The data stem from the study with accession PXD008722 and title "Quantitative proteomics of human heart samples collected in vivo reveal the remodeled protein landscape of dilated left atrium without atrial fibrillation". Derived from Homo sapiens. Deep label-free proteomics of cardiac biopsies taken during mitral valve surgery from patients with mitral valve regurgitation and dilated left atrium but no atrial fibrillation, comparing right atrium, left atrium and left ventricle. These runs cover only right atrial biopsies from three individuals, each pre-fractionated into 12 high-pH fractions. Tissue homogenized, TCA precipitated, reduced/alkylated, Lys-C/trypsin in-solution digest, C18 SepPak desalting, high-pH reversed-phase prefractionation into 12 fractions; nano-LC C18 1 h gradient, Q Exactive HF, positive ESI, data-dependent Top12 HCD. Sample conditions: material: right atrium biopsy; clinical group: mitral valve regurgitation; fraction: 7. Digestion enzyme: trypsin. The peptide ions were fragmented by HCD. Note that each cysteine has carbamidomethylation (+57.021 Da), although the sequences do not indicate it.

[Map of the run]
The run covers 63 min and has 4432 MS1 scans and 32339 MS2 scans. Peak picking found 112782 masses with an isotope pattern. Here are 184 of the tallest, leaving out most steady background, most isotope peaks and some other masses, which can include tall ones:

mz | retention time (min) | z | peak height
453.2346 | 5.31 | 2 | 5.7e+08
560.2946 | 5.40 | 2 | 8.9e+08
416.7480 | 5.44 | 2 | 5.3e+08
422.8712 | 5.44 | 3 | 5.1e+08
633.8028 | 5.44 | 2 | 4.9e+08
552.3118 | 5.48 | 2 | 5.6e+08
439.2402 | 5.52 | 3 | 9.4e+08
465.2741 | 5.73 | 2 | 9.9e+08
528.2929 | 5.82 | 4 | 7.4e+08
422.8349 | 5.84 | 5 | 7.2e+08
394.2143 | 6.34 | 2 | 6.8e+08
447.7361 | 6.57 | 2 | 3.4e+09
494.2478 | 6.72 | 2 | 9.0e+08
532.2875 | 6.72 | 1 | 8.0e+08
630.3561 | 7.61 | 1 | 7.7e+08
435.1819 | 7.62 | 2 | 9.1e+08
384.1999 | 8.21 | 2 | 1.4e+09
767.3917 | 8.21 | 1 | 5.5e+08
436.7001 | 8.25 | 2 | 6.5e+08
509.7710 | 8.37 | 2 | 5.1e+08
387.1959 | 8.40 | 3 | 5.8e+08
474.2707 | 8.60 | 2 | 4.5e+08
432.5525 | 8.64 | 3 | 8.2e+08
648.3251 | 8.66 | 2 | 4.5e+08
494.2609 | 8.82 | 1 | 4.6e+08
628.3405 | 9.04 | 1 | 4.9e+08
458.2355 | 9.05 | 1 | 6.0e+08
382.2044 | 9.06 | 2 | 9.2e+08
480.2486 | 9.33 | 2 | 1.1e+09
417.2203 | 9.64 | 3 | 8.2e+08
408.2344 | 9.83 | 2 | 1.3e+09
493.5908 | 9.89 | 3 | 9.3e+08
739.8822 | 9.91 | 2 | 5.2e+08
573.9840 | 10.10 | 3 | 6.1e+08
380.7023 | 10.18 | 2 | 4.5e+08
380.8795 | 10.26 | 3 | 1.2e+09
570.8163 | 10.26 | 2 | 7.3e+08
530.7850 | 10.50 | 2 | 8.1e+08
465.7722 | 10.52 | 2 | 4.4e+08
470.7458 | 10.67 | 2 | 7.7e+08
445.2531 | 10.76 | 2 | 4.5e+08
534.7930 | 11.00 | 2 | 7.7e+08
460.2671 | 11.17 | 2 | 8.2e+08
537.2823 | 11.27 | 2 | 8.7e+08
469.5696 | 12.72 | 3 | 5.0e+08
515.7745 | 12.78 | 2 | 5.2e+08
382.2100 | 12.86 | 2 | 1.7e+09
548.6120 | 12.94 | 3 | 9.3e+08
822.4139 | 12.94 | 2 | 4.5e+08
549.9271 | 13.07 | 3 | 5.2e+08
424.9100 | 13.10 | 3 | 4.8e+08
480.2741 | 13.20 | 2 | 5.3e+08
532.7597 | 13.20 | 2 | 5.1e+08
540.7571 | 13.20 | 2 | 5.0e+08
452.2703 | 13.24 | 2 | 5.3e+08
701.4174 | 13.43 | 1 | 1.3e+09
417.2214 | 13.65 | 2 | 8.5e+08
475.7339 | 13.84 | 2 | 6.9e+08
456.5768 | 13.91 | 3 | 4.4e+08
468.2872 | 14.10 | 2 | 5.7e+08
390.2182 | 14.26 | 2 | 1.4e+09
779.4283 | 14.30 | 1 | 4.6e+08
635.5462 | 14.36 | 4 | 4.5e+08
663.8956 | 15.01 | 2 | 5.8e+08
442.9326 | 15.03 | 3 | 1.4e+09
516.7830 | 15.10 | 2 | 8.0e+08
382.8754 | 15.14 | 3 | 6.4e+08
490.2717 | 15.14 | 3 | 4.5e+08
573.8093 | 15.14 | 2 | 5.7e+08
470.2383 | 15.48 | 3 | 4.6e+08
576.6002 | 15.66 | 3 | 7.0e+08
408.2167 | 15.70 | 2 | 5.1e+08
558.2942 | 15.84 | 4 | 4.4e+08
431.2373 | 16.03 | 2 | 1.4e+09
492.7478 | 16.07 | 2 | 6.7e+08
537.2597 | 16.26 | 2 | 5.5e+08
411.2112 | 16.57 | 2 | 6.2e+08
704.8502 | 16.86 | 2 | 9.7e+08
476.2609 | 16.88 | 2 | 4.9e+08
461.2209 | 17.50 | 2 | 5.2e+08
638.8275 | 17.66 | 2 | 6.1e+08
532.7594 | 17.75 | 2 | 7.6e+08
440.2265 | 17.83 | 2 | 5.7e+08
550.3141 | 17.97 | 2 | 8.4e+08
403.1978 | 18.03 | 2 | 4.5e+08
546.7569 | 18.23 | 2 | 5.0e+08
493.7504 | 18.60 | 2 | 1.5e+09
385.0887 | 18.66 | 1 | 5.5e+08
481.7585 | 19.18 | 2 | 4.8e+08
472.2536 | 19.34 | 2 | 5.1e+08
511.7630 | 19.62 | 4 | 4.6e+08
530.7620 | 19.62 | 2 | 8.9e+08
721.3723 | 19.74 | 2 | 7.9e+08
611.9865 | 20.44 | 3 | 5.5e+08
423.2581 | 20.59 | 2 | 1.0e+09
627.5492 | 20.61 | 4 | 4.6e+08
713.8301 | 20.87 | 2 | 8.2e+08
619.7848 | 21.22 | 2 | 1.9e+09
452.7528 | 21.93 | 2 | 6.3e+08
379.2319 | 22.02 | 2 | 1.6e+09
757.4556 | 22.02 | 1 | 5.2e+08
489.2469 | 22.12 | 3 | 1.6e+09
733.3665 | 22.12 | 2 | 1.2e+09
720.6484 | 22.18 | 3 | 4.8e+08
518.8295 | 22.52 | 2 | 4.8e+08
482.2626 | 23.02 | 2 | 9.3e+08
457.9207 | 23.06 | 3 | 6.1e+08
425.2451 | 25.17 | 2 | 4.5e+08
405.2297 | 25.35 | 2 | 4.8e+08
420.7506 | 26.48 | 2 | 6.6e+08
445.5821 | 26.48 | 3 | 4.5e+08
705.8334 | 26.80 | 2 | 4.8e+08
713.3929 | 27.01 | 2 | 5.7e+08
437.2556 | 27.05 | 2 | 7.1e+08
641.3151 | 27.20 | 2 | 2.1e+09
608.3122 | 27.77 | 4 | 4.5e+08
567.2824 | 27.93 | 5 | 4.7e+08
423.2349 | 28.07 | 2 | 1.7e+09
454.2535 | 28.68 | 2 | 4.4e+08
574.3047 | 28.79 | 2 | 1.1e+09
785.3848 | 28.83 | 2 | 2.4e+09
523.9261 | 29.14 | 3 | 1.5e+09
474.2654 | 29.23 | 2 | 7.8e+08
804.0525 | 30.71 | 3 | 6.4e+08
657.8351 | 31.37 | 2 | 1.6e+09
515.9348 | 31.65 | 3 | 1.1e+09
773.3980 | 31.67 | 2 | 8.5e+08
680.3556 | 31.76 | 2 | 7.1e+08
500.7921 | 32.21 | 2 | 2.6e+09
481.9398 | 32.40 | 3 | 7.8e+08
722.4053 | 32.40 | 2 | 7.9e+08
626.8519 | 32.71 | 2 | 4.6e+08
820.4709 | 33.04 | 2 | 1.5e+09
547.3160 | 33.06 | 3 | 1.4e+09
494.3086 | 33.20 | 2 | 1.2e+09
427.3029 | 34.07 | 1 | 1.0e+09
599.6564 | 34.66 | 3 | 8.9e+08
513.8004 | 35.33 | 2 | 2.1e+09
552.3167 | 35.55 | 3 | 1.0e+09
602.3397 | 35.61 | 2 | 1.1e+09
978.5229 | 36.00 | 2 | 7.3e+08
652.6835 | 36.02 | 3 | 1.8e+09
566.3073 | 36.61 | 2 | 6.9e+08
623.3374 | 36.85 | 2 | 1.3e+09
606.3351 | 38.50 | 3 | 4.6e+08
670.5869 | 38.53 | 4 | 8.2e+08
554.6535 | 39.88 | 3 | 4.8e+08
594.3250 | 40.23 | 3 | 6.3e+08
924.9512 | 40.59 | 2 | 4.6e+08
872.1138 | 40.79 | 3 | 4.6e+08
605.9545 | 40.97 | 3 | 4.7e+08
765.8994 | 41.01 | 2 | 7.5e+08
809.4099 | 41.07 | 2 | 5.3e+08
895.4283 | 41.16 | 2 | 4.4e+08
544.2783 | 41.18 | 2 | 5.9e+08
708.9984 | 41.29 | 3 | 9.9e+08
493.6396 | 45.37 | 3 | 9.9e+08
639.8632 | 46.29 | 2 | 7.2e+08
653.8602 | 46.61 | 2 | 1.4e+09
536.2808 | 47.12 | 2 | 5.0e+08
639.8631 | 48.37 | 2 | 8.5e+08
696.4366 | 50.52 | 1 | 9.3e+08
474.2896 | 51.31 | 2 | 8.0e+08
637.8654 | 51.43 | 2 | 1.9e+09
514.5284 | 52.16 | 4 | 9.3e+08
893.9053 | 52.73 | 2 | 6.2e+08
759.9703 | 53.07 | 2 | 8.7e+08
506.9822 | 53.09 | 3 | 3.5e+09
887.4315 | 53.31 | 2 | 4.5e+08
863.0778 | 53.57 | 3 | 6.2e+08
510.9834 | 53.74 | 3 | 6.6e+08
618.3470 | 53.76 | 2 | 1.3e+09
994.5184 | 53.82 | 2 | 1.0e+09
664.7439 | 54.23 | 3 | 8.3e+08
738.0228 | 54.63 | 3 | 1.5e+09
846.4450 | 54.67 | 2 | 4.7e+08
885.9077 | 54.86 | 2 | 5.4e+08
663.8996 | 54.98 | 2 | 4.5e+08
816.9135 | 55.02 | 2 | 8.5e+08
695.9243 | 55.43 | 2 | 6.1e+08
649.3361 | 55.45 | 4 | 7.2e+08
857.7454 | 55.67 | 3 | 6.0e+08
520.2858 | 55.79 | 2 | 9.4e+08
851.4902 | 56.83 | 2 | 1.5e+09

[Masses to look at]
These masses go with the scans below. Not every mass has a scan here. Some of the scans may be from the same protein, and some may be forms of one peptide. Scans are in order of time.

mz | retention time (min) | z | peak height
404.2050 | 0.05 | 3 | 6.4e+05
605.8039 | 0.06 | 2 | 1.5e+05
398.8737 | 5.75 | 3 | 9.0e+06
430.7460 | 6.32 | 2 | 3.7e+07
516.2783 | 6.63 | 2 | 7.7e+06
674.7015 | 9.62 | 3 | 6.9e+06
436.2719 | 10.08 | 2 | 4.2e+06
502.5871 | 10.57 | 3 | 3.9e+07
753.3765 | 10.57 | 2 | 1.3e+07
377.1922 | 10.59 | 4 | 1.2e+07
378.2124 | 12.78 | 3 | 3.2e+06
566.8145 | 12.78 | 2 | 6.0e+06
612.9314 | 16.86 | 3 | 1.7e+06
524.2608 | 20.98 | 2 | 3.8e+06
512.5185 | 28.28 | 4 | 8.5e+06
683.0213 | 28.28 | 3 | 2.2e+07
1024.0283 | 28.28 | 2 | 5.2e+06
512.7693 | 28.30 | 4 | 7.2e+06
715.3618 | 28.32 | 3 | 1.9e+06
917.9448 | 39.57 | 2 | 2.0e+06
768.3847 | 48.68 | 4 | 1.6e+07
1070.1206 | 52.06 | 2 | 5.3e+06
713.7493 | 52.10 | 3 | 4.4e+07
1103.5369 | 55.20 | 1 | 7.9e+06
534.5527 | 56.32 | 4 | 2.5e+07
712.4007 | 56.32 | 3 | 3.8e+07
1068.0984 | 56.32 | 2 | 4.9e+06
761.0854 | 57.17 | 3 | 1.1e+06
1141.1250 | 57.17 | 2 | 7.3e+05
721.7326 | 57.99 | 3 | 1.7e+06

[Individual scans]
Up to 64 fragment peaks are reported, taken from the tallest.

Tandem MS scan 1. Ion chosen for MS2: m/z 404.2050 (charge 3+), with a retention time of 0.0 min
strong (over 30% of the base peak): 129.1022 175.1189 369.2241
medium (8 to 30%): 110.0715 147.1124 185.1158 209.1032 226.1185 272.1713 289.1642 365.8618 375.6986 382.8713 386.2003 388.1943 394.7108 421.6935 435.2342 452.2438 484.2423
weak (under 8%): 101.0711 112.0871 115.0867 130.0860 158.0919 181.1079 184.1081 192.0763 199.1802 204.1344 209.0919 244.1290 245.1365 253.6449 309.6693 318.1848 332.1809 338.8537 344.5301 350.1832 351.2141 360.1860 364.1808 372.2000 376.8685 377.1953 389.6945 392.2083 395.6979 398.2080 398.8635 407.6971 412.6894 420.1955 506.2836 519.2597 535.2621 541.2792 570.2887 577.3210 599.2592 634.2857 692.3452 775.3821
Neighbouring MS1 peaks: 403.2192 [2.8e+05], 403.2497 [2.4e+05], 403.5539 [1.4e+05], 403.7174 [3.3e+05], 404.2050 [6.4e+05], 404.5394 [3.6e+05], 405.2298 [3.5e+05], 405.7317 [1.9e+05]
Candidate peptides:
- DKKM(ox)DAHPPR: 0.98
Interpreted peaks:
175.1189,y1 +R
272.1713,y2 +P
369.2241,y3 +P
185.1158,y3(2+)
506.2836,y4 +H
253.6449,y4(2+)
577.3210,y5 +A
289.1642,y5(2+)
692.3452,y6 +D
420.1955,y7(2+) +M(ox)
484.2423,y8(2+) +K
365.8618,y9(3+) +K
244.1290,b2 +DK
519.2597,b4 +KM(ox)
634.2857,b5 +D
421.6935,b7(2+) +AH
158.0919,y1-17
351.2141,y3-18
775.3821,y7-64
388.1943,y7-64(2+)
452.2438,y8-64(2+)
226.1185,b2-18
570.2887,b5-64
412.6894,b7-18(2+)
382.8713,parent-64(3+)
181.1079,internal AH-28
209.1032,internal AH
110.0715,H immonium
112.0871,R-17 immonium

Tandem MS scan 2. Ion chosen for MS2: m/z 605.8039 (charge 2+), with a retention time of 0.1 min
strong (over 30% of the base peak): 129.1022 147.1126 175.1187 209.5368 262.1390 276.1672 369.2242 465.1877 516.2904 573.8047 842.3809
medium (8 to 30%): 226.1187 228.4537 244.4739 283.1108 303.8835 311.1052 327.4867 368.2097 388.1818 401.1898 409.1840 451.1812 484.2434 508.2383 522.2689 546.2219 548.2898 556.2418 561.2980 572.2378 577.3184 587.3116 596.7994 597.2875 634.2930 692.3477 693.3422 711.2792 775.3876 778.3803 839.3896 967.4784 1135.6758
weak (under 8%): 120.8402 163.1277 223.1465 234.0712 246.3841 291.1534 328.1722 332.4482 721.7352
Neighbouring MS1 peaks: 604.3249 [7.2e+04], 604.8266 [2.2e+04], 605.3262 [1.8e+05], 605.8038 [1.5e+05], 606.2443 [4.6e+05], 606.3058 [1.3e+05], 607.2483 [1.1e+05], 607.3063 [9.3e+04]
The same neutral mass as scan 1, in a different charge state and at about the same time. The peaks in common include that scan's b5, y1, y3, y5, y6 and y8(2+).
Candidate peptides:
- DKKM(ox)DAHPPR: 0.99
Interpreted peaks:
175.1187,y1 +R
369.2242,y3 +PP
577.3184,y5 +AH
692.3477,y6 +D
839.3896,y7 +M(ox)
967.4784,y8 +K
484.2434,y8(2+)
548.2898,y9(2+) +K
634.2930,b5
842.3809,b7 +AH
775.3876,y7-64
516.2904,y9-64(2+)
226.1187,b2-18
778.3803,b7-64
573.8047,parent-64(2+)
596.7994,parent-18(2+)
597.2875,parent-17(2+)

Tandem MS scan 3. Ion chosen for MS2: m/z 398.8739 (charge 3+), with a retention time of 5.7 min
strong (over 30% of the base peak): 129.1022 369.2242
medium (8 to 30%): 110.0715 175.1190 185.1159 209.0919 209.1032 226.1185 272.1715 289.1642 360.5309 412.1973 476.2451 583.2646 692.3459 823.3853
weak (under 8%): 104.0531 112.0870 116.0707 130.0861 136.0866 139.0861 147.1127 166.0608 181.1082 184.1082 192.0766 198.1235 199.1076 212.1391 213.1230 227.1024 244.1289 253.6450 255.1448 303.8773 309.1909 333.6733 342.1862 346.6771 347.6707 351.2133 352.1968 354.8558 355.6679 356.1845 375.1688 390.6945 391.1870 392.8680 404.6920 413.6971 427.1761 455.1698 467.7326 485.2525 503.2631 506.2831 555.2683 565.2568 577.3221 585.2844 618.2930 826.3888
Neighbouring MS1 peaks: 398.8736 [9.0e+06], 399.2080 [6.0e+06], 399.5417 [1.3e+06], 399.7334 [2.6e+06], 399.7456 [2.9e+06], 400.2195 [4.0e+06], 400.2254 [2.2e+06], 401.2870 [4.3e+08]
Compared with scan 1, this peptide measures about 15.99 Da lighter. Recurring here: that scan's y2, y3, y3(2+), y4, y4(2+), y5, y5(2+) and y6. Moved by the same mass, divided by the ion's charge: scan 1's b4 to 503.2631, b5 to 618.2930, b7(2+) to 413.6971, y7(2+) to 412.1973, y8(2+) to 476.2451.
Candidate peptides:
- DKKMDAHPPR: 0.98
Interpreted peaks:
175.1190,y1 +R
272.1715,y2 +P
369.2242,y3 +P
185.1159,y3(2+)
506.2831,y4 +H
253.6450,y4(2+)
577.3221,y5 +A
289.1642,y5(2+)
692.3459,y6 +D
346.6771,y6(2+)
823.3853,y7 +M
412.1973,y7(2+)
476.2451,y8(2+) +K
360.5309,y9(3+) +K
244.1289,b2 +DK
503.2631,b4 +KM
618.2930,b5 +D
826.3888,b7 +AH
413.6971,b7(2+)
255.1448,y2-17
351.2133,y3-18
352.1968,y3-17
467.7326,y8-17(2+)
226.1185,b2-18
227.1024,b2-17
485.2525,b4-18
404.6920,b7-18(2+)
392.8680,parent-18(3+)
181.1082,internal AH-28
209.1032,internal AH
375.1688,internal KMD
455.1698,internal MDAH
104.0531,M immonium
110.0715,H immonium
112.0870,R-17 immonium

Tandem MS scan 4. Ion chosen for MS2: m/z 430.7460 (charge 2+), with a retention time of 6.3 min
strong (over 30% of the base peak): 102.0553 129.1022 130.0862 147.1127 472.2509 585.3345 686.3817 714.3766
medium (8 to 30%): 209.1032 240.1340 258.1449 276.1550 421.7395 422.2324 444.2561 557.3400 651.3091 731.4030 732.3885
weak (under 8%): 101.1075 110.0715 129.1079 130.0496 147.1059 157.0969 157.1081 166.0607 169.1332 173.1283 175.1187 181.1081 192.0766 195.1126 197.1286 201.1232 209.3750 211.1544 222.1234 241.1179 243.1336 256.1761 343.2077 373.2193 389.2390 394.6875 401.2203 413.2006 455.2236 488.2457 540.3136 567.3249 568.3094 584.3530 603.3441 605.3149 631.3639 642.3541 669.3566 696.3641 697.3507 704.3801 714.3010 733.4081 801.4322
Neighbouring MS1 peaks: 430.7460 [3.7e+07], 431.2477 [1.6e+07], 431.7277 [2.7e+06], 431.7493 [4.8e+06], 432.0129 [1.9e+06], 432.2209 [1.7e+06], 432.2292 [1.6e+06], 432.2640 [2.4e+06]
Candidate peptides:
- RVSELEK: 0.99
Interpreted peaks:
147.1127,y1 +K
276.1550,y2 +E
389.2390,y3 +L
605.3149,y5 +SE
704.3801,y6 +V
256.1761,b2 +RV
343.2077,b3 +S
472.2509,b4 +E
585.3345,b5 +L
714.3766,b6 +E
129.1022,y1-18
130.0862,y1-17
258.1449,y2-18
455.2236,b4-17
567.3249,b5-18
568.3094,b5-17
696.3641,b6-18
697.3507,b6-17
444.2561,a4
557.3400,a5
686.3817,a6
421.7395,parent-18(2+)
422.2324,parent-17(2+)
243.1336,internal EL
101.1075,K immonium
102.0553,E immonium

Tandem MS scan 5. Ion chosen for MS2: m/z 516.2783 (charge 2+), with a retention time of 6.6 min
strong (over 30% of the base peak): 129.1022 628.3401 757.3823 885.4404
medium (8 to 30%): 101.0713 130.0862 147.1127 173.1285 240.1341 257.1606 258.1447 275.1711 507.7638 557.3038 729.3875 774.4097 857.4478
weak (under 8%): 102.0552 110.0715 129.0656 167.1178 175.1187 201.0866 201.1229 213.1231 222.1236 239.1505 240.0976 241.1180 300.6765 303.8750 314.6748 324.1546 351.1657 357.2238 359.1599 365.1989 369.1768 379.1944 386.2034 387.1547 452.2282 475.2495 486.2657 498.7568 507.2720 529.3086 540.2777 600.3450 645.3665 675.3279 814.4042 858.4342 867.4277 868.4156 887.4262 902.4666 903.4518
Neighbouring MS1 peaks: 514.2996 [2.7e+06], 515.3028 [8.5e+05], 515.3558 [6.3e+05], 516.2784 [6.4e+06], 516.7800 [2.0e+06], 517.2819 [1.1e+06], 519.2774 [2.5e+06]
Candidate peptides:
- SLREAAEQK: 0.99
Interpreted peaks:
147.1127,y1 +K
275.1711,y2 +Q
475.2495,y4 +AE
675.3279,y6 +EA
201.1229,b2 +SL
357.2238,b3 +R
486.2657,b4 +E
557.3038,b5 +A
628.3401,b6 +A
314.6748,b6(2+)
757.3823,b7 +E
379.1944,b7(2+)
885.4404,b8 +Q
129.1022,y1-18
130.0862,y1-17
257.1606,y2-18
258.1447,y2-17
386.2034,y3-18
814.4042,y7-17
540.2777,b5-17
867.4277,b8-18
868.4156,b8-17
173.1285,a2
529.3086,a5
600.3450,a6
729.3875,a7
857.4478,a8
507.2720,parent-18(2+)
507.7638,parent-17(2+)
201.0866,internal EA
101.0713,Q immonium
102.0552,E immonium

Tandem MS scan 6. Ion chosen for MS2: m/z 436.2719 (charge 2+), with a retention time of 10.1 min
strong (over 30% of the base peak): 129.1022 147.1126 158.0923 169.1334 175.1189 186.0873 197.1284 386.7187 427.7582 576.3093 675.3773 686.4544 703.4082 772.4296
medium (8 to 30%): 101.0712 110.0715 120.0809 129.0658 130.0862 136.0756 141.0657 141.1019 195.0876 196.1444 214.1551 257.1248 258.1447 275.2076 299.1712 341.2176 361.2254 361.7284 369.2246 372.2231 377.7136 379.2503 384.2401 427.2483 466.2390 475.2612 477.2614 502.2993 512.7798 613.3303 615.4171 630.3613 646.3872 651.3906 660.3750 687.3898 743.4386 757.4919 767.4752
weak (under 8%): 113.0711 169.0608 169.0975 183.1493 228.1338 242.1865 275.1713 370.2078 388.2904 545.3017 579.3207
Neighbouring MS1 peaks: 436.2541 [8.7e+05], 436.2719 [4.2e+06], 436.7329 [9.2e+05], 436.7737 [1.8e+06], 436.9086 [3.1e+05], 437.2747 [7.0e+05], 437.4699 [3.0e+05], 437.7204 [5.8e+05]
Candidate peptides:
- NAANLIKK: 0.99
Interpreted peaks:
147.1126,y1 +K
275.2076,y2 +K
388.2904,y3 +I
615.4171,y5 +NL
686.4544,y6 +A
757.4919,y7 +A
379.2503,y7(2+)
186.0873,b2 +NA
257.1248,b3 +A
129.1022,y1-18
130.0862,y1-17
169.0608,b2-17
466.2390,b5-18
579.3207,b6-18
158.0923,a2
427.7582,parent-17(2+)
299.1712,internal ANL
341.2176,internal NLI
370.2078,internal AANL

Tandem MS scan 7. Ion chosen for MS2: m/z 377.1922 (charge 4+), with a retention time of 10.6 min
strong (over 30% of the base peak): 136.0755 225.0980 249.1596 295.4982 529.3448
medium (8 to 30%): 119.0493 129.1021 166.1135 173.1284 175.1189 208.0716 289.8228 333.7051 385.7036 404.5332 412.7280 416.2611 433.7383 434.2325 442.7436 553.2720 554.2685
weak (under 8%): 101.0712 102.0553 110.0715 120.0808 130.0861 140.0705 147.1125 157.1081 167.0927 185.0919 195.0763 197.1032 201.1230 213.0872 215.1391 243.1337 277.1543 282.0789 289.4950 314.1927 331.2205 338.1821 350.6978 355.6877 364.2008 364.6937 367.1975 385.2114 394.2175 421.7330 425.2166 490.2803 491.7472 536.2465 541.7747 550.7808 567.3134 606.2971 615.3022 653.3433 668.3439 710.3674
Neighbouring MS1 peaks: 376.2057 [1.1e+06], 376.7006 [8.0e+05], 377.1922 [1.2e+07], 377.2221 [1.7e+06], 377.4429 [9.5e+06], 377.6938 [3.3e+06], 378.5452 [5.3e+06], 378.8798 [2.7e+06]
Candidate peptides:
- YIETDPANRDRR: 0.98
Interpreted peaks:
175.1189,y1 +R
331.2205,y2 +R
166.1135,y2(2+)
394.2175,y6(2+)
442.7436,y7(2+) +P
295.4982,y7(3+)
550.7808,y9(2+) +TD
615.3022,y10(2+) +E
277.1543,b2 +YI
157.1081,y1-18
314.1927,y2-17
385.2114,y6-18(2+)
385.7036,y6-17(2+)
433.7383,y7-18(2+)
434.2325,y7-17(2+)
491.7472,y8-17(2+)
541.7747,y9-18(2+)
606.2971,y10-18(2+)
249.1596,a2
185.0919,internal DP-28
213.0872,internal DP
215.1391,internal IE-28
243.1337,internal IE
554.2685,internal PANRD
710.3674,internal PANRDR
102.0553,E immonium
136.0755,Y immonium

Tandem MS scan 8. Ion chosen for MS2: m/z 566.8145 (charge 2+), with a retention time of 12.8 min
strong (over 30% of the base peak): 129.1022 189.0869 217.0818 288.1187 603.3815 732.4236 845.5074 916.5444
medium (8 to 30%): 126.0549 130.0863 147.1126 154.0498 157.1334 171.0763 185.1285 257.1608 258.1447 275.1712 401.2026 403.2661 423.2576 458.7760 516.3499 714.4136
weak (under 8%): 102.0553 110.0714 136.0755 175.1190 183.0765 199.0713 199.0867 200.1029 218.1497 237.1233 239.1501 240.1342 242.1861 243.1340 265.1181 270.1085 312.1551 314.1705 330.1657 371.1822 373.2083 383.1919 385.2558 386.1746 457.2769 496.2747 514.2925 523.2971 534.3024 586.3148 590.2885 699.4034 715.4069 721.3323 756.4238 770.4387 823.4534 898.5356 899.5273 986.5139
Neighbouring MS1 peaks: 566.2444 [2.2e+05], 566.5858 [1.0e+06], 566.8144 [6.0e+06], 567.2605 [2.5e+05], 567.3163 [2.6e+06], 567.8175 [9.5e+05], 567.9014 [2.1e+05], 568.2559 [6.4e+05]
Candidate peptides:
- SEALESIKQK: 0.99
Interpreted peaks:
147.1126,y1 +K
275.1712,y2 +Q
403.2661,y3 +K
516.3499,y4 +I
603.3815,y5 +S
732.4236,y6 +E
845.5074,y7 +L
423.2576,y7(2+)
916.5444,y8 +A
458.7760,y8(2+)
523.2971,y9(2+) +E
217.0818,b2 +SE
288.1187,b3 +A
401.2026,b4 +L
986.5139,b9
129.1022,y1-18
130.0863,y1-17
257.1608,y2-18
258.1447,y2-17
385.2558,y3-18
714.4136,y6-18
898.5356,y8-18
514.2925,y9-18(2+)
199.0713,b2-18
270.1085,b3-18
383.1919,b4-18
189.0869,a2
373.2083,a4
157.1334,internal AL-28
185.1285,internal AL
242.1861,internal IK
243.1340,internal LE
312.1551,internal LES-18
314.1705,internal EAL
330.1657,internal LES
457.2769,internal SIKQ
102.0553,E immonium

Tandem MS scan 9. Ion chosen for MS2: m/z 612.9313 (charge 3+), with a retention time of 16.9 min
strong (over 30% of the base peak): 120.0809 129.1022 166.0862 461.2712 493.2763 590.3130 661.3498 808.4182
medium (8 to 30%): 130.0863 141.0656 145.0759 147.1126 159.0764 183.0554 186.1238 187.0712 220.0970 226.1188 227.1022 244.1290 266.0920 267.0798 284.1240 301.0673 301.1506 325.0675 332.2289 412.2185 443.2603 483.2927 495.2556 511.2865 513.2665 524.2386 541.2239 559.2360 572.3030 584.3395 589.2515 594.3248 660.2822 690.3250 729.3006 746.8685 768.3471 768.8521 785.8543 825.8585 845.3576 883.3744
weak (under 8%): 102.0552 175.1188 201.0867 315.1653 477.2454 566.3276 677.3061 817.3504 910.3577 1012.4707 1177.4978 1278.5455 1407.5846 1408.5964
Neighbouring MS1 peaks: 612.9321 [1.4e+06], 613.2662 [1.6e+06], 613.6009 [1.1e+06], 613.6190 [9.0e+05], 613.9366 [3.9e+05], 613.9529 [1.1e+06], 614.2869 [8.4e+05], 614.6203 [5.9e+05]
Candidate peptides: no reliable match

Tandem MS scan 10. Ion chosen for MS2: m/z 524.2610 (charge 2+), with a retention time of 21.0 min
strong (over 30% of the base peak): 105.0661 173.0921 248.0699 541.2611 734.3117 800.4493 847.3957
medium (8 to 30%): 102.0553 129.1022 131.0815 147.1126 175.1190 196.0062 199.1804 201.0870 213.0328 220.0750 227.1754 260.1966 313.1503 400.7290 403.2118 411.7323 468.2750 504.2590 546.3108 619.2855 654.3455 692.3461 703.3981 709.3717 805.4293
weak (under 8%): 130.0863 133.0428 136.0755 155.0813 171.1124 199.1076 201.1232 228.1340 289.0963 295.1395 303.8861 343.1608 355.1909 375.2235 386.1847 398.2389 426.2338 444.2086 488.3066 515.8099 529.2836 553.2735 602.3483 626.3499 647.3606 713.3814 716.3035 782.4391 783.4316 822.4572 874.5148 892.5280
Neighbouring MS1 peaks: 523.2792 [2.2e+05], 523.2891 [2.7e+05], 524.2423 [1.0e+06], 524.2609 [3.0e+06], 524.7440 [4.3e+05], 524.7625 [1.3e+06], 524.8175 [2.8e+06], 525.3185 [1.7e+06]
Candidate peptides:
- SCPTNLDIK: 0.99
Interpreted peaks:
147.1126,y1 +K
260.1966,y2 +I
375.2235,y3 +D
488.3066,y4 +L
602.3483,y5 +N
703.3981,y6 +T
800.4493,y7 +P
400.7290,y7(2+)
248.0699,b2 +SC
129.1022,y1-18
130.0863,y1-17
782.4391,y7-18
783.4316,y7-17
220.0750,a2
295.1395,internal PTN-18
313.1503,internal PTN
343.1608,internal NLD
426.2338,internal PTNL
444.2086,internal TNLD
541.2611,internal PTNLD
654.3455,internal PTNLDI
133.0428,C(cam) immonium
Probable second peptide in the scan: AELDDTPMR [z=2] - y1 175.1190, b2 201.0870, y3 403.2118, y4 504.2590, y5 619.2855, y6 734.3117, y7 847.3957

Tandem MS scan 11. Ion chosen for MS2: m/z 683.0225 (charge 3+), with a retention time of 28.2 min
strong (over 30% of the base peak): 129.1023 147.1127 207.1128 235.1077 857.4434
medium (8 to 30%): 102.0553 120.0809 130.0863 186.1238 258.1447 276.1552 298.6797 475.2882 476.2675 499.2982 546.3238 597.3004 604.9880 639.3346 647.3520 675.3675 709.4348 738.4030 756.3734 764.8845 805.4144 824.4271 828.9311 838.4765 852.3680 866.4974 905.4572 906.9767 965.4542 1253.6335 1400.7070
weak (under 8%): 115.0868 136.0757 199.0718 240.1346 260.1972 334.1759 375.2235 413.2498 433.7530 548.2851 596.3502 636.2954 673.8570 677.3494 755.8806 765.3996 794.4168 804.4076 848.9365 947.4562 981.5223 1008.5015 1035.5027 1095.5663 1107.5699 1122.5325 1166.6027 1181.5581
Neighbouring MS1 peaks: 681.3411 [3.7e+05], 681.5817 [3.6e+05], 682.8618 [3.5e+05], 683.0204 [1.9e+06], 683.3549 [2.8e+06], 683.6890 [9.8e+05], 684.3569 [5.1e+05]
Candidate peptides:
- SFVGKQFSANDKVYTVEK: 0.99
Interpreted peaks:
147.1127,y1 +K
276.1552,y2 +E
375.2235,y3 +V
476.2675,y4 +T
639.3346,y5 +Y
738.4030,y6 +V
866.4974,y7 +K
433.7530,y7(2+)
981.5223,y8 +D
1095.5663,y9 +N
548.2851,y9(2+)
1166.6027,y10 +A
1253.6335,y11 +S
1400.7070,y12 +F
764.8845,y13(2+) +Q
828.9311,y14(2+) +K
857.4434,y15(2+) +G
906.9767,y16(2+) +V
604.9880,y16(3+)
235.1077,b2 +SF
334.1759,b3 +V
647.3520,b6 +GKQ
794.4168,b7 +F
1181.5581,b11
129.1023,y1-18
130.0863,y1-17
258.1447,y2-18
755.8806,y13-18(2+)
756.3734,y13-17(2+)
848.9365,y15-17(2+)
207.1128,a2
677.3494,parent-17(3+)
186.1238,internal GK
413.2498,internal VGKQ
102.0553,E immonium
120.0809,F immonium
136.0757,Y immonium
Probable second peptide in the scan: LRDPDINPCLSESDASTR [z=3] - b5 597.3004, y6 636.2954, b7 824.4271, y8 852.3680, y9 965.4542

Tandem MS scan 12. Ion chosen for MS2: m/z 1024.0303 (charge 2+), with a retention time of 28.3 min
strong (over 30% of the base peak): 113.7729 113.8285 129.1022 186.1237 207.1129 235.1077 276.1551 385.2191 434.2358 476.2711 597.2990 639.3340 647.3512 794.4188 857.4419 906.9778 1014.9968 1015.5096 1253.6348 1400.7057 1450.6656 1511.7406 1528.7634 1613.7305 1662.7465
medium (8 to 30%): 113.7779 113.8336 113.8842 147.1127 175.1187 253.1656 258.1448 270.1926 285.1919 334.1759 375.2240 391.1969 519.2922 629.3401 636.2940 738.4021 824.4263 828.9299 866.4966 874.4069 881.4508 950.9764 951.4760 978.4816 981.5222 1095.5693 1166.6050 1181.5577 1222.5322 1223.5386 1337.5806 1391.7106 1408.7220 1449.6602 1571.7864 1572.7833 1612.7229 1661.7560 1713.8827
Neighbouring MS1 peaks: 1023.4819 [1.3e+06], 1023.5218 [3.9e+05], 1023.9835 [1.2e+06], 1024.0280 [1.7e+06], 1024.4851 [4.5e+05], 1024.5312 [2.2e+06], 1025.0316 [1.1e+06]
Same neutral mass as scan 11, at another charge and at about the same time. Recurring here: scan 11's y8, y9, y10, y11, y12, y14(2+), y15(2+) and y16(2+).
Candidate peptides:
- SFVGKQFSANDKVYTVEK: 0.99
Interpreted peaks:
147.1127,y1 +K
276.1551,y2 +E
375.2240,y3 +V
476.2711,y4 +T
639.3340,y5 +Y
738.4021,y6 +V
866.4966,y7 +K
981.5222,y8 +D
1095.5693,y9 +N
1166.6050,y10 +A
1253.6348,y11 +S
1400.7057,y12 +F
1528.7634,y13 +Q
828.9299,y14(2+) +K
1713.8827,y15 +G
857.4419,y15(2+)
906.9778,y16(2+) +V
235.1077,b2 +SF
334.1759,b3 +V
391.1969,b4 +G
519.2922,b5 +K
647.3512,b6 +Q
794.4188,b7 +F
881.4508,b8 +S
1181.5577,b11 +AND
1408.7220,b13 +KV
1571.7864,b14 +Y
950.9764,b17(2+) +TVE
129.1022,y1-18
258.1448,y2-18
1511.7406,y13-17
629.3401,b6-18
207.1129,a2
1015.5096,parent-17(2+)
186.1237,internal GK
285.1919,internal VGK
951.4760,b17(2+) M+1
1572.7833,b14 M+1

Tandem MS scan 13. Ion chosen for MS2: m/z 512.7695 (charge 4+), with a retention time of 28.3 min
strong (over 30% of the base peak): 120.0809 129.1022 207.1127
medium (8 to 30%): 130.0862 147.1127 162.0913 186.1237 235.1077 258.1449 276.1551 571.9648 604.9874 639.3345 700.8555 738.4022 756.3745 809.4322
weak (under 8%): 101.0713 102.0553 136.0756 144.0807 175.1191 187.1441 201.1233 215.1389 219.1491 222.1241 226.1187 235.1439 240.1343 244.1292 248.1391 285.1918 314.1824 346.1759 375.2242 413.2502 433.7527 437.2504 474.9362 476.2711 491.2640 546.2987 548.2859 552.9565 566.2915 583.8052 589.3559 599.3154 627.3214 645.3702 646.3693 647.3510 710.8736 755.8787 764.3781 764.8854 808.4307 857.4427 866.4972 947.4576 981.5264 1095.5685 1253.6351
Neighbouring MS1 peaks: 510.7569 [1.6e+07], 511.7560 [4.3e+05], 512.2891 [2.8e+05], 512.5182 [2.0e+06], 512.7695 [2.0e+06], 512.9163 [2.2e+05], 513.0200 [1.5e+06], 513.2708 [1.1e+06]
Candidate peptides:
- SFVGKQFSANDKVYTVEK with an M+1 precursor: 0.99
Interpreted peaks:
147.1127,y1 +K
276.1551,y2 +E
375.2242,y3 +V
476.2711,y4 +T
639.3345,y5 +Y
738.4022,y6 +V
866.4972,y7 +K
433.7527,y7(2+)
981.5264,y8 +D
491.2640,y8(2+)
1095.5685,y9 +N
548.2859,y9(2+)
583.8052,y10(2+) +A
1253.6351,y11 +S
627.3214,y11(2+)
700.8555,y12(2+) +F
764.8854,y13(2+) +Q
552.9565,y14(3+) +K
857.4427,y15(2+) +G
571.9648,y15(3+)
604.9874,y16(3+) +V
235.1077,b2 +SF
647.3510,b6
129.1022,y1-18
130.0862,y1-17
258.1449,y2-18
755.8787,y13-18(2+)
756.3745,y13-17(2+)
207.1127,a2
186.1237,internal GK
201.1233,internal TV
244.1292,internal DK
285.1918,internal VGK
314.1824,internal GKQ
413.2502,internal VGKQ
101.0713,Q immonium
102.0553,E immonium
120.0809,F immonium
136.0756,Y immonium

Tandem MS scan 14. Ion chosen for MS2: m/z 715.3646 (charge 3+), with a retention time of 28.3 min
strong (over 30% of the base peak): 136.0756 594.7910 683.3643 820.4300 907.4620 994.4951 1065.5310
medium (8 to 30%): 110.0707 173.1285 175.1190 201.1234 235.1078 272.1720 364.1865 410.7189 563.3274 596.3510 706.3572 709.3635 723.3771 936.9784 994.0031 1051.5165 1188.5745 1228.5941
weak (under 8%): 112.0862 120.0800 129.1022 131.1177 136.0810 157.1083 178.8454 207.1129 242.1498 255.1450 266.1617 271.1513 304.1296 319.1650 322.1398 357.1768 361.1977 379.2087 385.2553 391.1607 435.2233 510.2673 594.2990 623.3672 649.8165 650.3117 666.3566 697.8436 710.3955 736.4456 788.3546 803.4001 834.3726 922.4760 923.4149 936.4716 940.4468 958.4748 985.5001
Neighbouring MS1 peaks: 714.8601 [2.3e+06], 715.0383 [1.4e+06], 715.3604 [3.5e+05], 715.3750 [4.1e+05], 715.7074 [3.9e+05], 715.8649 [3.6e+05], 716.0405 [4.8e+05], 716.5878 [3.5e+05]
Candidate peptides:
- RNPGVVIYVNSRPCCVPR with an M+1 precursor: 0.20
- RNPGVVIYVN(deam)SRPCCVPR: 0.15
Interpreted peaks (top candidate):
175.1190,y1 +R
272.1720,y2 +P
788.3546,y6
936.9784,y16(2+)
994.0031,y17(2+) +N
271.1513,b2 +RN
136.0810,b2(2+)
623.3672,b6
736.4456,b7 +I
936.4716,b16(2+)
157.1083,y1-18
255.1450,y2-17
709.3635,parent-17(3+)
112.0862,R-17 immonium
136.0756,Y immonium

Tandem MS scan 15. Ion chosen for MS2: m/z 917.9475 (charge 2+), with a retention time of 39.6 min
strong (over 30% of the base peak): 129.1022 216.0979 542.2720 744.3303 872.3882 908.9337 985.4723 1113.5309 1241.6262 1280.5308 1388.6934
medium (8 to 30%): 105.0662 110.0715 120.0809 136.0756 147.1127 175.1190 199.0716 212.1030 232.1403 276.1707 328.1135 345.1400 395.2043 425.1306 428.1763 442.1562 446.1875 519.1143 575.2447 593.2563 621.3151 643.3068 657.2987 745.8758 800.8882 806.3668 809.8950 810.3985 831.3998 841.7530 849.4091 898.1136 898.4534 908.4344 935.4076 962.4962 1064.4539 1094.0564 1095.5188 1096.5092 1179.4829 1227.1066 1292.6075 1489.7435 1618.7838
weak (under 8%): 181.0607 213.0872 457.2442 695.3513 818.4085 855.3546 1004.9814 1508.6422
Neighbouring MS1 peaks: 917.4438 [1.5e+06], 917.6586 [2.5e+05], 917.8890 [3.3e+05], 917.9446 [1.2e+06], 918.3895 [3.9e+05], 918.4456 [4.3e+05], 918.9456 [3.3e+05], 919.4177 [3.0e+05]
Candidate peptides:
- SQETFKQLQSDFYGR with an M+1 precursor: 0.99
Interpreted peaks:
175.1190,y1 +R
232.1403,y2 +G
395.2043,y3 +Y
542.2720,y4 +F
657.2987,y5 +D
744.3303,y6 +S
872.3882,y7 +Q
985.4723,y8 +L
1113.5309,y9 +Q
1241.6262,y10 +K
621.3151,y10(2+)
1388.6934,y11 +F
1489.7435,y12 +T
1618.7838,y13 +E
809.8950,y13(2+)
216.0979,b2 +SQ
345.1400,b3 +E
446.1875,b4 +T
593.2563,b5 +F
849.4091,b7 +KQ
962.4962,b8 +L
1292.6075,b11 +QSD
855.3546,y7-17
1095.5188,y9-18
1096.5092,y9-17
800.8882,y13-18(2+)
199.0716,b2-17
328.1135,b3-17
428.1763,b4-18
575.2447,b5-18
831.3998,b7-18
908.4344,parent-18(2+)
908.9337,parent-17(2+)
276.1707,internal FK
120.0809,F immonium
136.0756,Y immonium
810.3985,y13(2+) M+1

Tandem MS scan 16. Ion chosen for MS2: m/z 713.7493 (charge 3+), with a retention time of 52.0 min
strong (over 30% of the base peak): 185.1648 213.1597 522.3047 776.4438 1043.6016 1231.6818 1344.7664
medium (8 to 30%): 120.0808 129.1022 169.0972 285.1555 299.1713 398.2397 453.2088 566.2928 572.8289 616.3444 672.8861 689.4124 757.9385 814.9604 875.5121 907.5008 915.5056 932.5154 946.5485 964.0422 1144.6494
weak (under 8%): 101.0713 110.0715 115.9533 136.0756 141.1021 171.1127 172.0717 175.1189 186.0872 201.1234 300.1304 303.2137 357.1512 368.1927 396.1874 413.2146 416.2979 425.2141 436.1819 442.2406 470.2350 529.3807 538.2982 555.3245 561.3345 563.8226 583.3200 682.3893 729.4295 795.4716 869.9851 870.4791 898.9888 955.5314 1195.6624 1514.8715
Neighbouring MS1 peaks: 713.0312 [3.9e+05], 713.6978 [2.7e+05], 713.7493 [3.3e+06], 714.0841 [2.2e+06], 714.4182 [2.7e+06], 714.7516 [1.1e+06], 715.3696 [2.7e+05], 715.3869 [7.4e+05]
Candidate peptides:
- LVIGQNGILSTPAVSCIIRK: 0.99
Interpreted peaks:
303.2137,y2 +RK
416.2979,y3 +I
529.3807,y4 +I
689.4124,y5 +C
776.4438,y6 +S
875.5121,y7 +V
946.5485,y8 +A
1043.6016,y9 +P
522.3047,y9(2+)
1144.6494,y10 +T
572.8289,y10(2+)
1231.6818,y11 +S
616.3444,y11(2+)
1344.7664,y12 +L
672.8861,y12(2+)
729.4295,y13(2+) +I
1514.8715,y14 +G
757.9385,y14(2+)
814.9604,y15(2+) +N
907.5008,y17(2+) +GQ
964.0422,y18(2+) +I
213.1597,b2 +LV
682.3893,b7
795.4716,b8 +I
129.1022,y1-18
563.8226,y10-18(2+)
869.9851,y16-18(2+)
870.4791,y16-17(2+)
898.9888,y17-17(2+)
955.5314,y18-17(2+)
185.1648,a2
141.1021,internal PA-28
169.0972,internal PA
171.1127,internal IG
172.0717,internal NG
186.0872,internal GQ
201.1234,internal LS
285.1555,internal NGI
299.1713,internal IGQ
300.1304,internal GQN
357.1512,internal GQNG
398.2397,internal VIGQ
413.2146,internal IGQN
101.0713,Q immonium

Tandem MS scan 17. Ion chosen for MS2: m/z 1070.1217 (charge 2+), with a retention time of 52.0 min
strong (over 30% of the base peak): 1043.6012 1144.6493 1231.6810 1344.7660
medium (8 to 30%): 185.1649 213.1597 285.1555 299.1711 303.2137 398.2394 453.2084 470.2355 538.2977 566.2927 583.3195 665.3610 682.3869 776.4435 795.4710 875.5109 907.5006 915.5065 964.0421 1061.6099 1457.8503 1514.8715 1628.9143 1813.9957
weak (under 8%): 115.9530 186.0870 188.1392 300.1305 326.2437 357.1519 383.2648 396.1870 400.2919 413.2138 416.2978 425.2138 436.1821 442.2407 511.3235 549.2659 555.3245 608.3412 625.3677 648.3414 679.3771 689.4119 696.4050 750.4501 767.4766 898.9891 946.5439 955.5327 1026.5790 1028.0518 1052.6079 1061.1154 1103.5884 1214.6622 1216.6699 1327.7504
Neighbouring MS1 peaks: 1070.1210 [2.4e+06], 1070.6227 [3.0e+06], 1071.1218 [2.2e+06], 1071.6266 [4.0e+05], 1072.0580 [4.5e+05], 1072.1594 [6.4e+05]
Same neutral mass as scan 16, in a different charge state and at about the same time. The peaks in common include that scan's y8, y9, y10, y11, y12, y14, y17(2+) and y18(2+).
Candidate peptides:
- LVIGQNGILSTPAVSCIIRK: 0.99
Interpreted peaks:
303.2137,y2 +RK
416.2978,y3 +I
689.4119,y5 +CI
776.4435,y6 +S
875.5109,y7 +V
946.5439,y8 +A
1043.6012,y9 +P
1144.6493,y10 +T
1231.6810,y11 +S
1344.7660,y12 +L
1457.8503,y13 +I
1514.8715,y14 +G
1628.9143,y15 +N
1813.9957,y17 +GQ
907.5006,y17(2+)
964.0421,y18(2+) +I
213.1597,b2 +LV
326.2437,b3 +I
383.2648,b4 +G
511.3235,b5 +Q
625.3677,b6 +N
682.3869,b7 +G
795.4710,b8 +I
1026.5790,y9-17
1214.6622,y11-17
1327.7504,y12-17
898.9891,y17-17(2+)
955.5327,y18-17(2+)
608.3412,b6-17
665.3610,b7-17
185.1649,a2
767.4766,a8
1061.1154,parent-18(2+)
1061.6099,parent-17(2+)
186.0870,internal GQ
285.1555,internal NGI
299.1711,internal IGQ
300.1305,internal GQN
357.1519,internal GQNG
398.2394,internal VIGQ
413.2138,internal IGQN

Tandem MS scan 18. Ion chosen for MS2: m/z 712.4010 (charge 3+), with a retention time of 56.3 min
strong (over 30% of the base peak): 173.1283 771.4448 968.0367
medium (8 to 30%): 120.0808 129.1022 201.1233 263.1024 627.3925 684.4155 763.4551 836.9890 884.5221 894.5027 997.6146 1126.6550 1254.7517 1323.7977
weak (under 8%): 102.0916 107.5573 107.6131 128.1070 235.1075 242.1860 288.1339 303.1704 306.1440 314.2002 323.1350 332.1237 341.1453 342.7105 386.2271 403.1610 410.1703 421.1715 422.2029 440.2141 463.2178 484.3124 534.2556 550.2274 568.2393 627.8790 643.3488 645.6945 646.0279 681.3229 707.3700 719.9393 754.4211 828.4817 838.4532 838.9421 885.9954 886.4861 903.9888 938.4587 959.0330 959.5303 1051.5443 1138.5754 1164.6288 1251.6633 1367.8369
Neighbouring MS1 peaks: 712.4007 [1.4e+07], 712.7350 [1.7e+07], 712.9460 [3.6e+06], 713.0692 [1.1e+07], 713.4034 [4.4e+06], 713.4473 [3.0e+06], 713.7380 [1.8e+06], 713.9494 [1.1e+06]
Candidate peptides:
- SIFDFSALKELLSGPNRLK: 0.99
Interpreted peaks:
627.3925,y5
314.2002,y5(2+)
684.4155,y6 +G
342.7105,y6(2+)
771.4448,y7 +S
386.2271,y7(2+)
884.5221,y8 +L
997.6146,y9 +L
1126.6550,y10 +E
1254.7517,y11 +K
627.8790,y11(2+)
1367.8369,y12 +L
719.9393,y13(2+) +A
763.4551,y14(2+) +S
836.9890,y15(2+) +F
894.5027,y16(2+) +D
968.0367,y17(2+) +F
645.6945,y17(3+)
201.1233,b2 +SI
463.2178,b4 +FD
1138.5754,b10
1251.6633,b11 +L
129.1022,y1-18
242.1860,y2-18
754.4211,y7-17
828.4817,y15-17(2+)
885.9954,y16-17(2+)
959.0330,y17-18(2+)
959.5303,y17-17(2+)
173.1283,a2
235.1075,internal FS
263.1024,internal FD
288.1339,internal FSA-18
306.1440,internal FSA
410.1703,internal FDF
421.1715,internal DFSA
484.3124,internal LKEL
120.0808,F immonium
646.0279,y17(3+) M+1

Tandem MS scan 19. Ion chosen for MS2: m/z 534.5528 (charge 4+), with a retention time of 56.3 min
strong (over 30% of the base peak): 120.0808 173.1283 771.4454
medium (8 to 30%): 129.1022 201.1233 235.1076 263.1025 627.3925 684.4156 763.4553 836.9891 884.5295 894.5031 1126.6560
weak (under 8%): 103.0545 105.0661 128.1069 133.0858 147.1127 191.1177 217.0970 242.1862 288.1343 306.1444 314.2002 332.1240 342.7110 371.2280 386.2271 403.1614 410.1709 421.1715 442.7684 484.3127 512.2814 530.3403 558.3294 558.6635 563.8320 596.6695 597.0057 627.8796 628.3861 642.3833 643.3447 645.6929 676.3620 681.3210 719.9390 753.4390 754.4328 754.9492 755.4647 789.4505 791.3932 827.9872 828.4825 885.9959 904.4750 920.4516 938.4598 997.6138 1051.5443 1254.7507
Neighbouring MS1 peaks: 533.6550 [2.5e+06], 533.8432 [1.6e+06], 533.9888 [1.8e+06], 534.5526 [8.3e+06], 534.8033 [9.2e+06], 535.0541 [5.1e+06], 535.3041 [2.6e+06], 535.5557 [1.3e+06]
Same neutral mass as scan 18, in a different charge state and at about the same time. Recurring here: that scan's y10, y11, y11(2+), y13(2+), y14(2+), y15(2+), y16(2+) and y17(3+).
Candidate peptides:
- SIFDFSALKELLSGPNRLK: 0.99
Interpreted peaks:
147.1127,y1 +K
530.3403,y4 +NRL
627.3925,y5 +P
314.2002,y5(2+)
684.4156,y6 +G
342.7110,y6(2+)
771.4454,y7 +S
386.2271,y7(2+)
884.5295,y8 +L
442.7684,y8(2+)
997.6138,y9 +L
1126.6560,y10 +E
563.8320,y10(2+)
1254.7507,y11 +K
627.8796,y11(2+)
719.9390,y13(2+) +AL
763.4553,y14(2+) +S
836.9891,y15(2+) +F
558.3294,y15(3+)
894.5031,y16(2+) +D
596.6695,y16(3+)
645.6929,y17(3+) +F
201.1233,b2 +SI
129.1022,y1-18
242.1862,y2-18
753.4390,y7-18
754.9492,y14-17(2+)
827.9872,y15-18(2+)
828.4825,y15-17(2+)
885.9959,y16-17(2+)
173.1283,a2
217.0970,internal FS-18
235.1076,internal FS
263.1025,internal FD
288.1343,internal FSA-18
306.1444,internal FSA
371.2280,internal LKE
410.1709,internal FDF
421.1715,internal DFSA
484.3127,internal LKEL
120.0808,F immonium
558.6635,y15(3+) M+1
597.0057,y16(3+) M+1
628.3861,y11(2+) M+1

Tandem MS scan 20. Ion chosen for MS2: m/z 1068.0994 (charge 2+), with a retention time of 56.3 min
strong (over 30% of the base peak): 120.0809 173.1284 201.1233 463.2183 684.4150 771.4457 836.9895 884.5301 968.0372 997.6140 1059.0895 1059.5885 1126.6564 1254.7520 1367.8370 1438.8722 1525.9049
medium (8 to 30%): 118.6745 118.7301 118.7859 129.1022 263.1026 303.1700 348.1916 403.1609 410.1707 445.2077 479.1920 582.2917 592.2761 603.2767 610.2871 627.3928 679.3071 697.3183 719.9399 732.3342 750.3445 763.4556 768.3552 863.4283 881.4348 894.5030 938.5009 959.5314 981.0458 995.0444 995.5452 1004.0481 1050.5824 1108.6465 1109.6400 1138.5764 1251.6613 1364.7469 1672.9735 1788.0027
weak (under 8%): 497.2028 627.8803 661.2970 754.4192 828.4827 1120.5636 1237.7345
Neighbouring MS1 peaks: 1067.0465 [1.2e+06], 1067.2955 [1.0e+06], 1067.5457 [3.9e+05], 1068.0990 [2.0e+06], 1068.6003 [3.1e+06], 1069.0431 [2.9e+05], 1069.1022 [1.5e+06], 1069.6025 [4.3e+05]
Same neutral mass as scan 19, at another charge and at about the same time. Recurring here: that scan's y9, y10, y11, y11(2+), y13(2+), y14(2+), y15(2+) and y16(2+).
Candidate peptides:
- SIFDFSALKELLSGPNRLK: 0.99
Interpreted peaks:
627.3928,y5
684.4150,y6 +G
771.4457,y7 +S
884.5301,y8 +L
997.6140,y9 +L
1126.6564,y10 +E
1254.7520,y11 +K
627.8803,y11(2+)
1367.8370,y12 +L
1438.8722,y13 +A
719.9399,y13(2+)
1525.9049,y14 +S
763.4556,y14(2+)
1672.9735,y15 +F
836.9895,y15(2+)
1788.0027,y16 +D
894.5030,y16(2+)
968.0372,y17(2+) +F
201.1233,b2 +SI
348.1916,b3 +F
463.2183,b4 +D
610.2871,b5 +F
697.3183,b6 +S
768.3552,b7 +A
881.4348,b8 +L
1138.5764,b10 +KE
1251.6613,b11 +L
1364.7469,b12 +L
938.5009,b17(2+)
995.0444,b18(2+) +L
129.1022,y1-18
754.4192,y7-17
1108.6465,y10-18
1109.6400,y10-17
1237.7345,y11-17
828.4827,y15-17(2+)
959.5314,y17-17(2+)
445.2077,b4-18
592.2761,b5-18
679.3071,b6-18
750.3445,b7-18
863.4283,b8-18
1120.5636,b10-18
173.1284,a2
582.2917,a5
1059.0895,parent-18(2+)
1059.5885,parent-17(2+)
263.1026,internal FD
410.1707,internal FDF
497.2028,internal FDFS
120.0809,F immonium
995.5452,b18(2+) M+1

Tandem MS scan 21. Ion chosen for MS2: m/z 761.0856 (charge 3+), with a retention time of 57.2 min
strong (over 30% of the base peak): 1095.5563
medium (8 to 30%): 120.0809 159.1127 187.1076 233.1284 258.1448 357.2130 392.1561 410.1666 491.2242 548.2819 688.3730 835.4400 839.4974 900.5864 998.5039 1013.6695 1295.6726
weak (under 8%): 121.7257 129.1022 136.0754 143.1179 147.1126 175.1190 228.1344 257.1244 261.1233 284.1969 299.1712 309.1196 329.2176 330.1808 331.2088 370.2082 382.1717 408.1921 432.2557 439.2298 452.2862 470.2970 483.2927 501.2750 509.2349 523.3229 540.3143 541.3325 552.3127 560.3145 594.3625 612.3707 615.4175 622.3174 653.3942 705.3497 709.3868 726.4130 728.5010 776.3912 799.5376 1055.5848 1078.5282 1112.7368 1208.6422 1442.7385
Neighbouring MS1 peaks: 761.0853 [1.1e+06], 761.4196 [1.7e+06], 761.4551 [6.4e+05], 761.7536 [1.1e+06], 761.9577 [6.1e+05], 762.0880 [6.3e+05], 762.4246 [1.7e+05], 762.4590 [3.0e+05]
Candidate peptides:
- SVAVIAANIFSIPYFQQTGVR: 0.99
Interpreted peaks:
175.1190,y1 +R
331.2088,y3 +GV
432.2557,y4 +T
560.3145,y5 +Q
688.3730,y6 +Q
835.4400,y7 +F
998.5039,y8 +Y
1095.5563,y9 +P
548.2819,y9(2+)
1208.6422,y10 +I
1295.6726,y11 +S
1442.7385,y12 +F
187.1076,b2 +SV
258.1448,b3 +A
357.2130,b4 +V
470.2970,b5 +I
541.3325,b6 +A
612.3707,b7 +A
726.4130,b8 +N
839.4974,b9 +I
1078.5282,y9-17
452.2862,b5-18
523.3229,b6-18
594.3625,b7-18
709.3868,b8-17
1055.5848,b11-18
159.1127,a2
329.2176,a4
228.1344,internal NI
233.1284,internal PY-28
257.1244,internal QQ
261.1233,internal PY
284.1969,internal AVI
299.1712,internal ANI
370.2082,internal IAAN
408.1921,internal PYF
120.0809,F immonium
136.0754,Y immonium

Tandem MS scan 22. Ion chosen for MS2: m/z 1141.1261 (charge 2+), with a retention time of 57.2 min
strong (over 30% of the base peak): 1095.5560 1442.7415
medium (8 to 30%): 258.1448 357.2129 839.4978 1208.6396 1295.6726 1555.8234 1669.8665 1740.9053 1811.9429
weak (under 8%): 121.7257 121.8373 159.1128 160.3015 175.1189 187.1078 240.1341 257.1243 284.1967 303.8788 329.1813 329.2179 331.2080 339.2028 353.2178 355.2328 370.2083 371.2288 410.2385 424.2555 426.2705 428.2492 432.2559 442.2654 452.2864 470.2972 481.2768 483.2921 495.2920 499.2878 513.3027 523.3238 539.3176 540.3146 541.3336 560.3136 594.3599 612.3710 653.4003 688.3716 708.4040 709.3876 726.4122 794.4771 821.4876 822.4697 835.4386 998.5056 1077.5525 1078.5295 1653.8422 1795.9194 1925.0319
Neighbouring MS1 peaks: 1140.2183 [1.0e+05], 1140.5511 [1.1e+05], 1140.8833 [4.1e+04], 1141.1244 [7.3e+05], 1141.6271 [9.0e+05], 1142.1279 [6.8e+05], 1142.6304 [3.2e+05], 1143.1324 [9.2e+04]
Same neutral mass as scan 21, in a different charge state and at about the same time. The peaks in common include scan 21's y5, y6, y7, y8, y9, y10, y11 and y12.
Candidate peptides:
- SVAVIAANIFSIPYFQQTGVR: 0.99
Interpreted peaks:
175.1189,y1 +R
331.2080,y3 +GV
432.2559,y4 +T
560.3136,y5 +Q
688.3716,y6 +Q
835.4386,y7 +F
998.5056,y8 +Y
1095.5560,y9 +P
1208.6396,y10 +I
1295.6726,y11 +S
1442.7415,y12 +F
1555.8234,y13 +I
1669.8665,y14 +N
1740.9053,y15 +A
1811.9429,y16 +A
1925.0319,y17 +I
187.1078,b2 +SV
258.1448,b3 +A
357.2129,b4 +V
470.2972,b5 +I
541.3336,b6 +A
612.3710,b7 +A
726.4122,b8 +N
839.4978,b9 +I
1077.5525,y9-18
1078.5295,y9-17
240.1341,b3-18
339.2028,b4-18
452.2864,b5-18
523.3238,b6-18
594.3599,b7-18
708.4040,b8-18
709.3876,b8-17
821.4876,b9-18
822.4697,b9-17
159.1128,a2
329.2179,a4
257.1243,internal QQ
284.1967,internal AVI
355.2328,internal AVIA
370.2083,internal IAAN

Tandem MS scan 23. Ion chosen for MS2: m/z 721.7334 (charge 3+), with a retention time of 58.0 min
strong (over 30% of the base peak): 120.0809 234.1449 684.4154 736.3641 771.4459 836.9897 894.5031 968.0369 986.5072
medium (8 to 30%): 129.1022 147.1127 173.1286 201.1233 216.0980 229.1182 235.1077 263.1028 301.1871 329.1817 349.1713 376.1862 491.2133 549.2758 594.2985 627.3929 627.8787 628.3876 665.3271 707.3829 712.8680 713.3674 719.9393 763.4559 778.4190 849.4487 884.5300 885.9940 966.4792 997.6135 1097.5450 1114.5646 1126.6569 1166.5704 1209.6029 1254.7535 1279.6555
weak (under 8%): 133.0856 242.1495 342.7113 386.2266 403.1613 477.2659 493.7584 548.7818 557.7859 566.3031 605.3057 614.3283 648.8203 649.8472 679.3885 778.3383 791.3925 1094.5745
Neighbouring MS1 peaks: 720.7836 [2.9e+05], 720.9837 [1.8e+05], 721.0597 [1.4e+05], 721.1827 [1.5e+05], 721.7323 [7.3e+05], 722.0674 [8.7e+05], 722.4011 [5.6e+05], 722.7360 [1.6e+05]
Against scan 20, the neutral mass is about 27.99 Da heavier. The peaks in common include scan 20's y10, y11, y11(2+), y13(2+), y14(2+), y15(2+), y16(2+) and y17(2+). Moved by the same mass: scan 20's b2 to 229.1182, b3 to 376.1862, b4 to 491.2133, b10 to 1166.5704, b11 to 1279.6555.
Candidate peptides:
- (fo)-SIFDFSALKELLSGPNRLK: 0.75
- S(fo)IFDFSALKELLSGPNRLK: 0.10
Interpreted peaks (top candidate):
147.1127,y1 +K
627.3929,y5
684.4154,y6 +G
342.7113,y6(2+)
771.4459,y7 +S
386.2266,y7(2+)
884.5300,y8 +L
997.6135,y9 +L
1126.6569,y10 +E
1254.7535,y11 +K
627.8787,y11(2+)
719.9393,y13(2+) +AL
763.4559,y14(2+) +S
836.9897,y15(2+) +F
894.5031,y16(2+) +D
968.0369,y17(2+) +F
229.1182,b2 +(fo)-SI
376.1862,b3 +F
491.2133,b4 +D
1166.5704,b10
1279.6555,b11 +L
129.1022,y1-18
885.9940,y16-17(2+)
778.3383,b7-18
201.1233,a2
235.1077,internal FS
263.1028,internal FD
120.0809,F immonium

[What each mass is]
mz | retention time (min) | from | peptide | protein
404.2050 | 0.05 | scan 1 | DKKM(ox)DAHPPR | GSN
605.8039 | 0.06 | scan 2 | DKKM(ox)DAHPPR | GSN
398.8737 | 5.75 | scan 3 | DKKMDAHPPR | GSN
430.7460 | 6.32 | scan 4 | RVSELEK | EEA1 (or a close relative)
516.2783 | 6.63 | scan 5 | SLREAAEQK | EEA1
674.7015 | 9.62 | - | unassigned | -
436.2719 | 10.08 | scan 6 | NAANLIKK | PRKG1
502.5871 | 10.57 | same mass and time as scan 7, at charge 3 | YIETDPANRDRR | GSN
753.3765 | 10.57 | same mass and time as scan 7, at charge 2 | YIETDPANRDRR | GSN
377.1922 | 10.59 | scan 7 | YIETDPANRDRR | GSN
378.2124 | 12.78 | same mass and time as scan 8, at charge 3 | SEALESIKQK | EEA1
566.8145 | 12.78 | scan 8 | SEALESIKQK | EEA1
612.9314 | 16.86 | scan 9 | unassigned | -
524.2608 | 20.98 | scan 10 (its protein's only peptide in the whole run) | SCPTNLDIK | DPYD (rests on one peptide)
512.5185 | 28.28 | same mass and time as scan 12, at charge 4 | SFVGKQFSANDKVYTVEK | PGM1
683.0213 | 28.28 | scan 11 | SFVGKQFSANDKVYTVEK | PGM1
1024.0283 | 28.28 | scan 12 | SFVGKQFSANDKVYTVEK | PGM1
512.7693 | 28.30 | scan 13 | SFVGKQFSANDKVYTVEK with an M+1 precursor | PGM1
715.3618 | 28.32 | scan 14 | RNPGVVIYVNSRPCCVPR with an M+1 precursor (only a guess) | MRPL43, if the peptide is right
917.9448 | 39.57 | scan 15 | SQETFKQLQSDFYGR with an M+1 precursor | EEA1
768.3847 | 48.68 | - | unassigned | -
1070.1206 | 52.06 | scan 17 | LVIGQNGILSTPAVSCIIRK | PGM1
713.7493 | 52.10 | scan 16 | LVIGQNGILSTPAVSCIIRK | PGM1
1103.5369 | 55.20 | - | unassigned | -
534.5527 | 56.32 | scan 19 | SIFDFSALKELLSGPNRLK | PGM1
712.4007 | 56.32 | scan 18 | SIFDFSALKELLSGPNRLK | PGM1
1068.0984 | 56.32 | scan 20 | SIFDFSALKELLSGPNRLK | PGM1
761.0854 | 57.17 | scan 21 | SVAVIAANIFSIPYFQQTGVR | PGM1
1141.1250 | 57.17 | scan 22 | SVAVIAANIFSIPYFQQTGVR | PGM1
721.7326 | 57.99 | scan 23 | (fo)-SIFDFSALKELLSGPNRLK (site uncertain) | PGM1

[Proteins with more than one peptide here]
- Scans 1, 2, 3 and 7: 2 peptides of Gelsolin (GSN, P06396). These scans cover residues 659-668 and 730-741 of its 782 residues.
- Scans 4, 5, 8 and 15: 4 peptides of Early endosome antigen 1 (EEA1, Q15075). These scans cover residues 184-192, 792-801, 1024-1038 and 1263-1269 of its 1411 residues. 1 of the peptides could also come from a close relative.
- Scans 11, 12, 13, 16, 17, 18, 19, 20, 21, 22 and 23: 4 peptides of Phosphoglucomutase-1 (PGM1, P36871). These scans cover residues 86-105, 201-219, 309-329 and 453-470 of its 562 residues.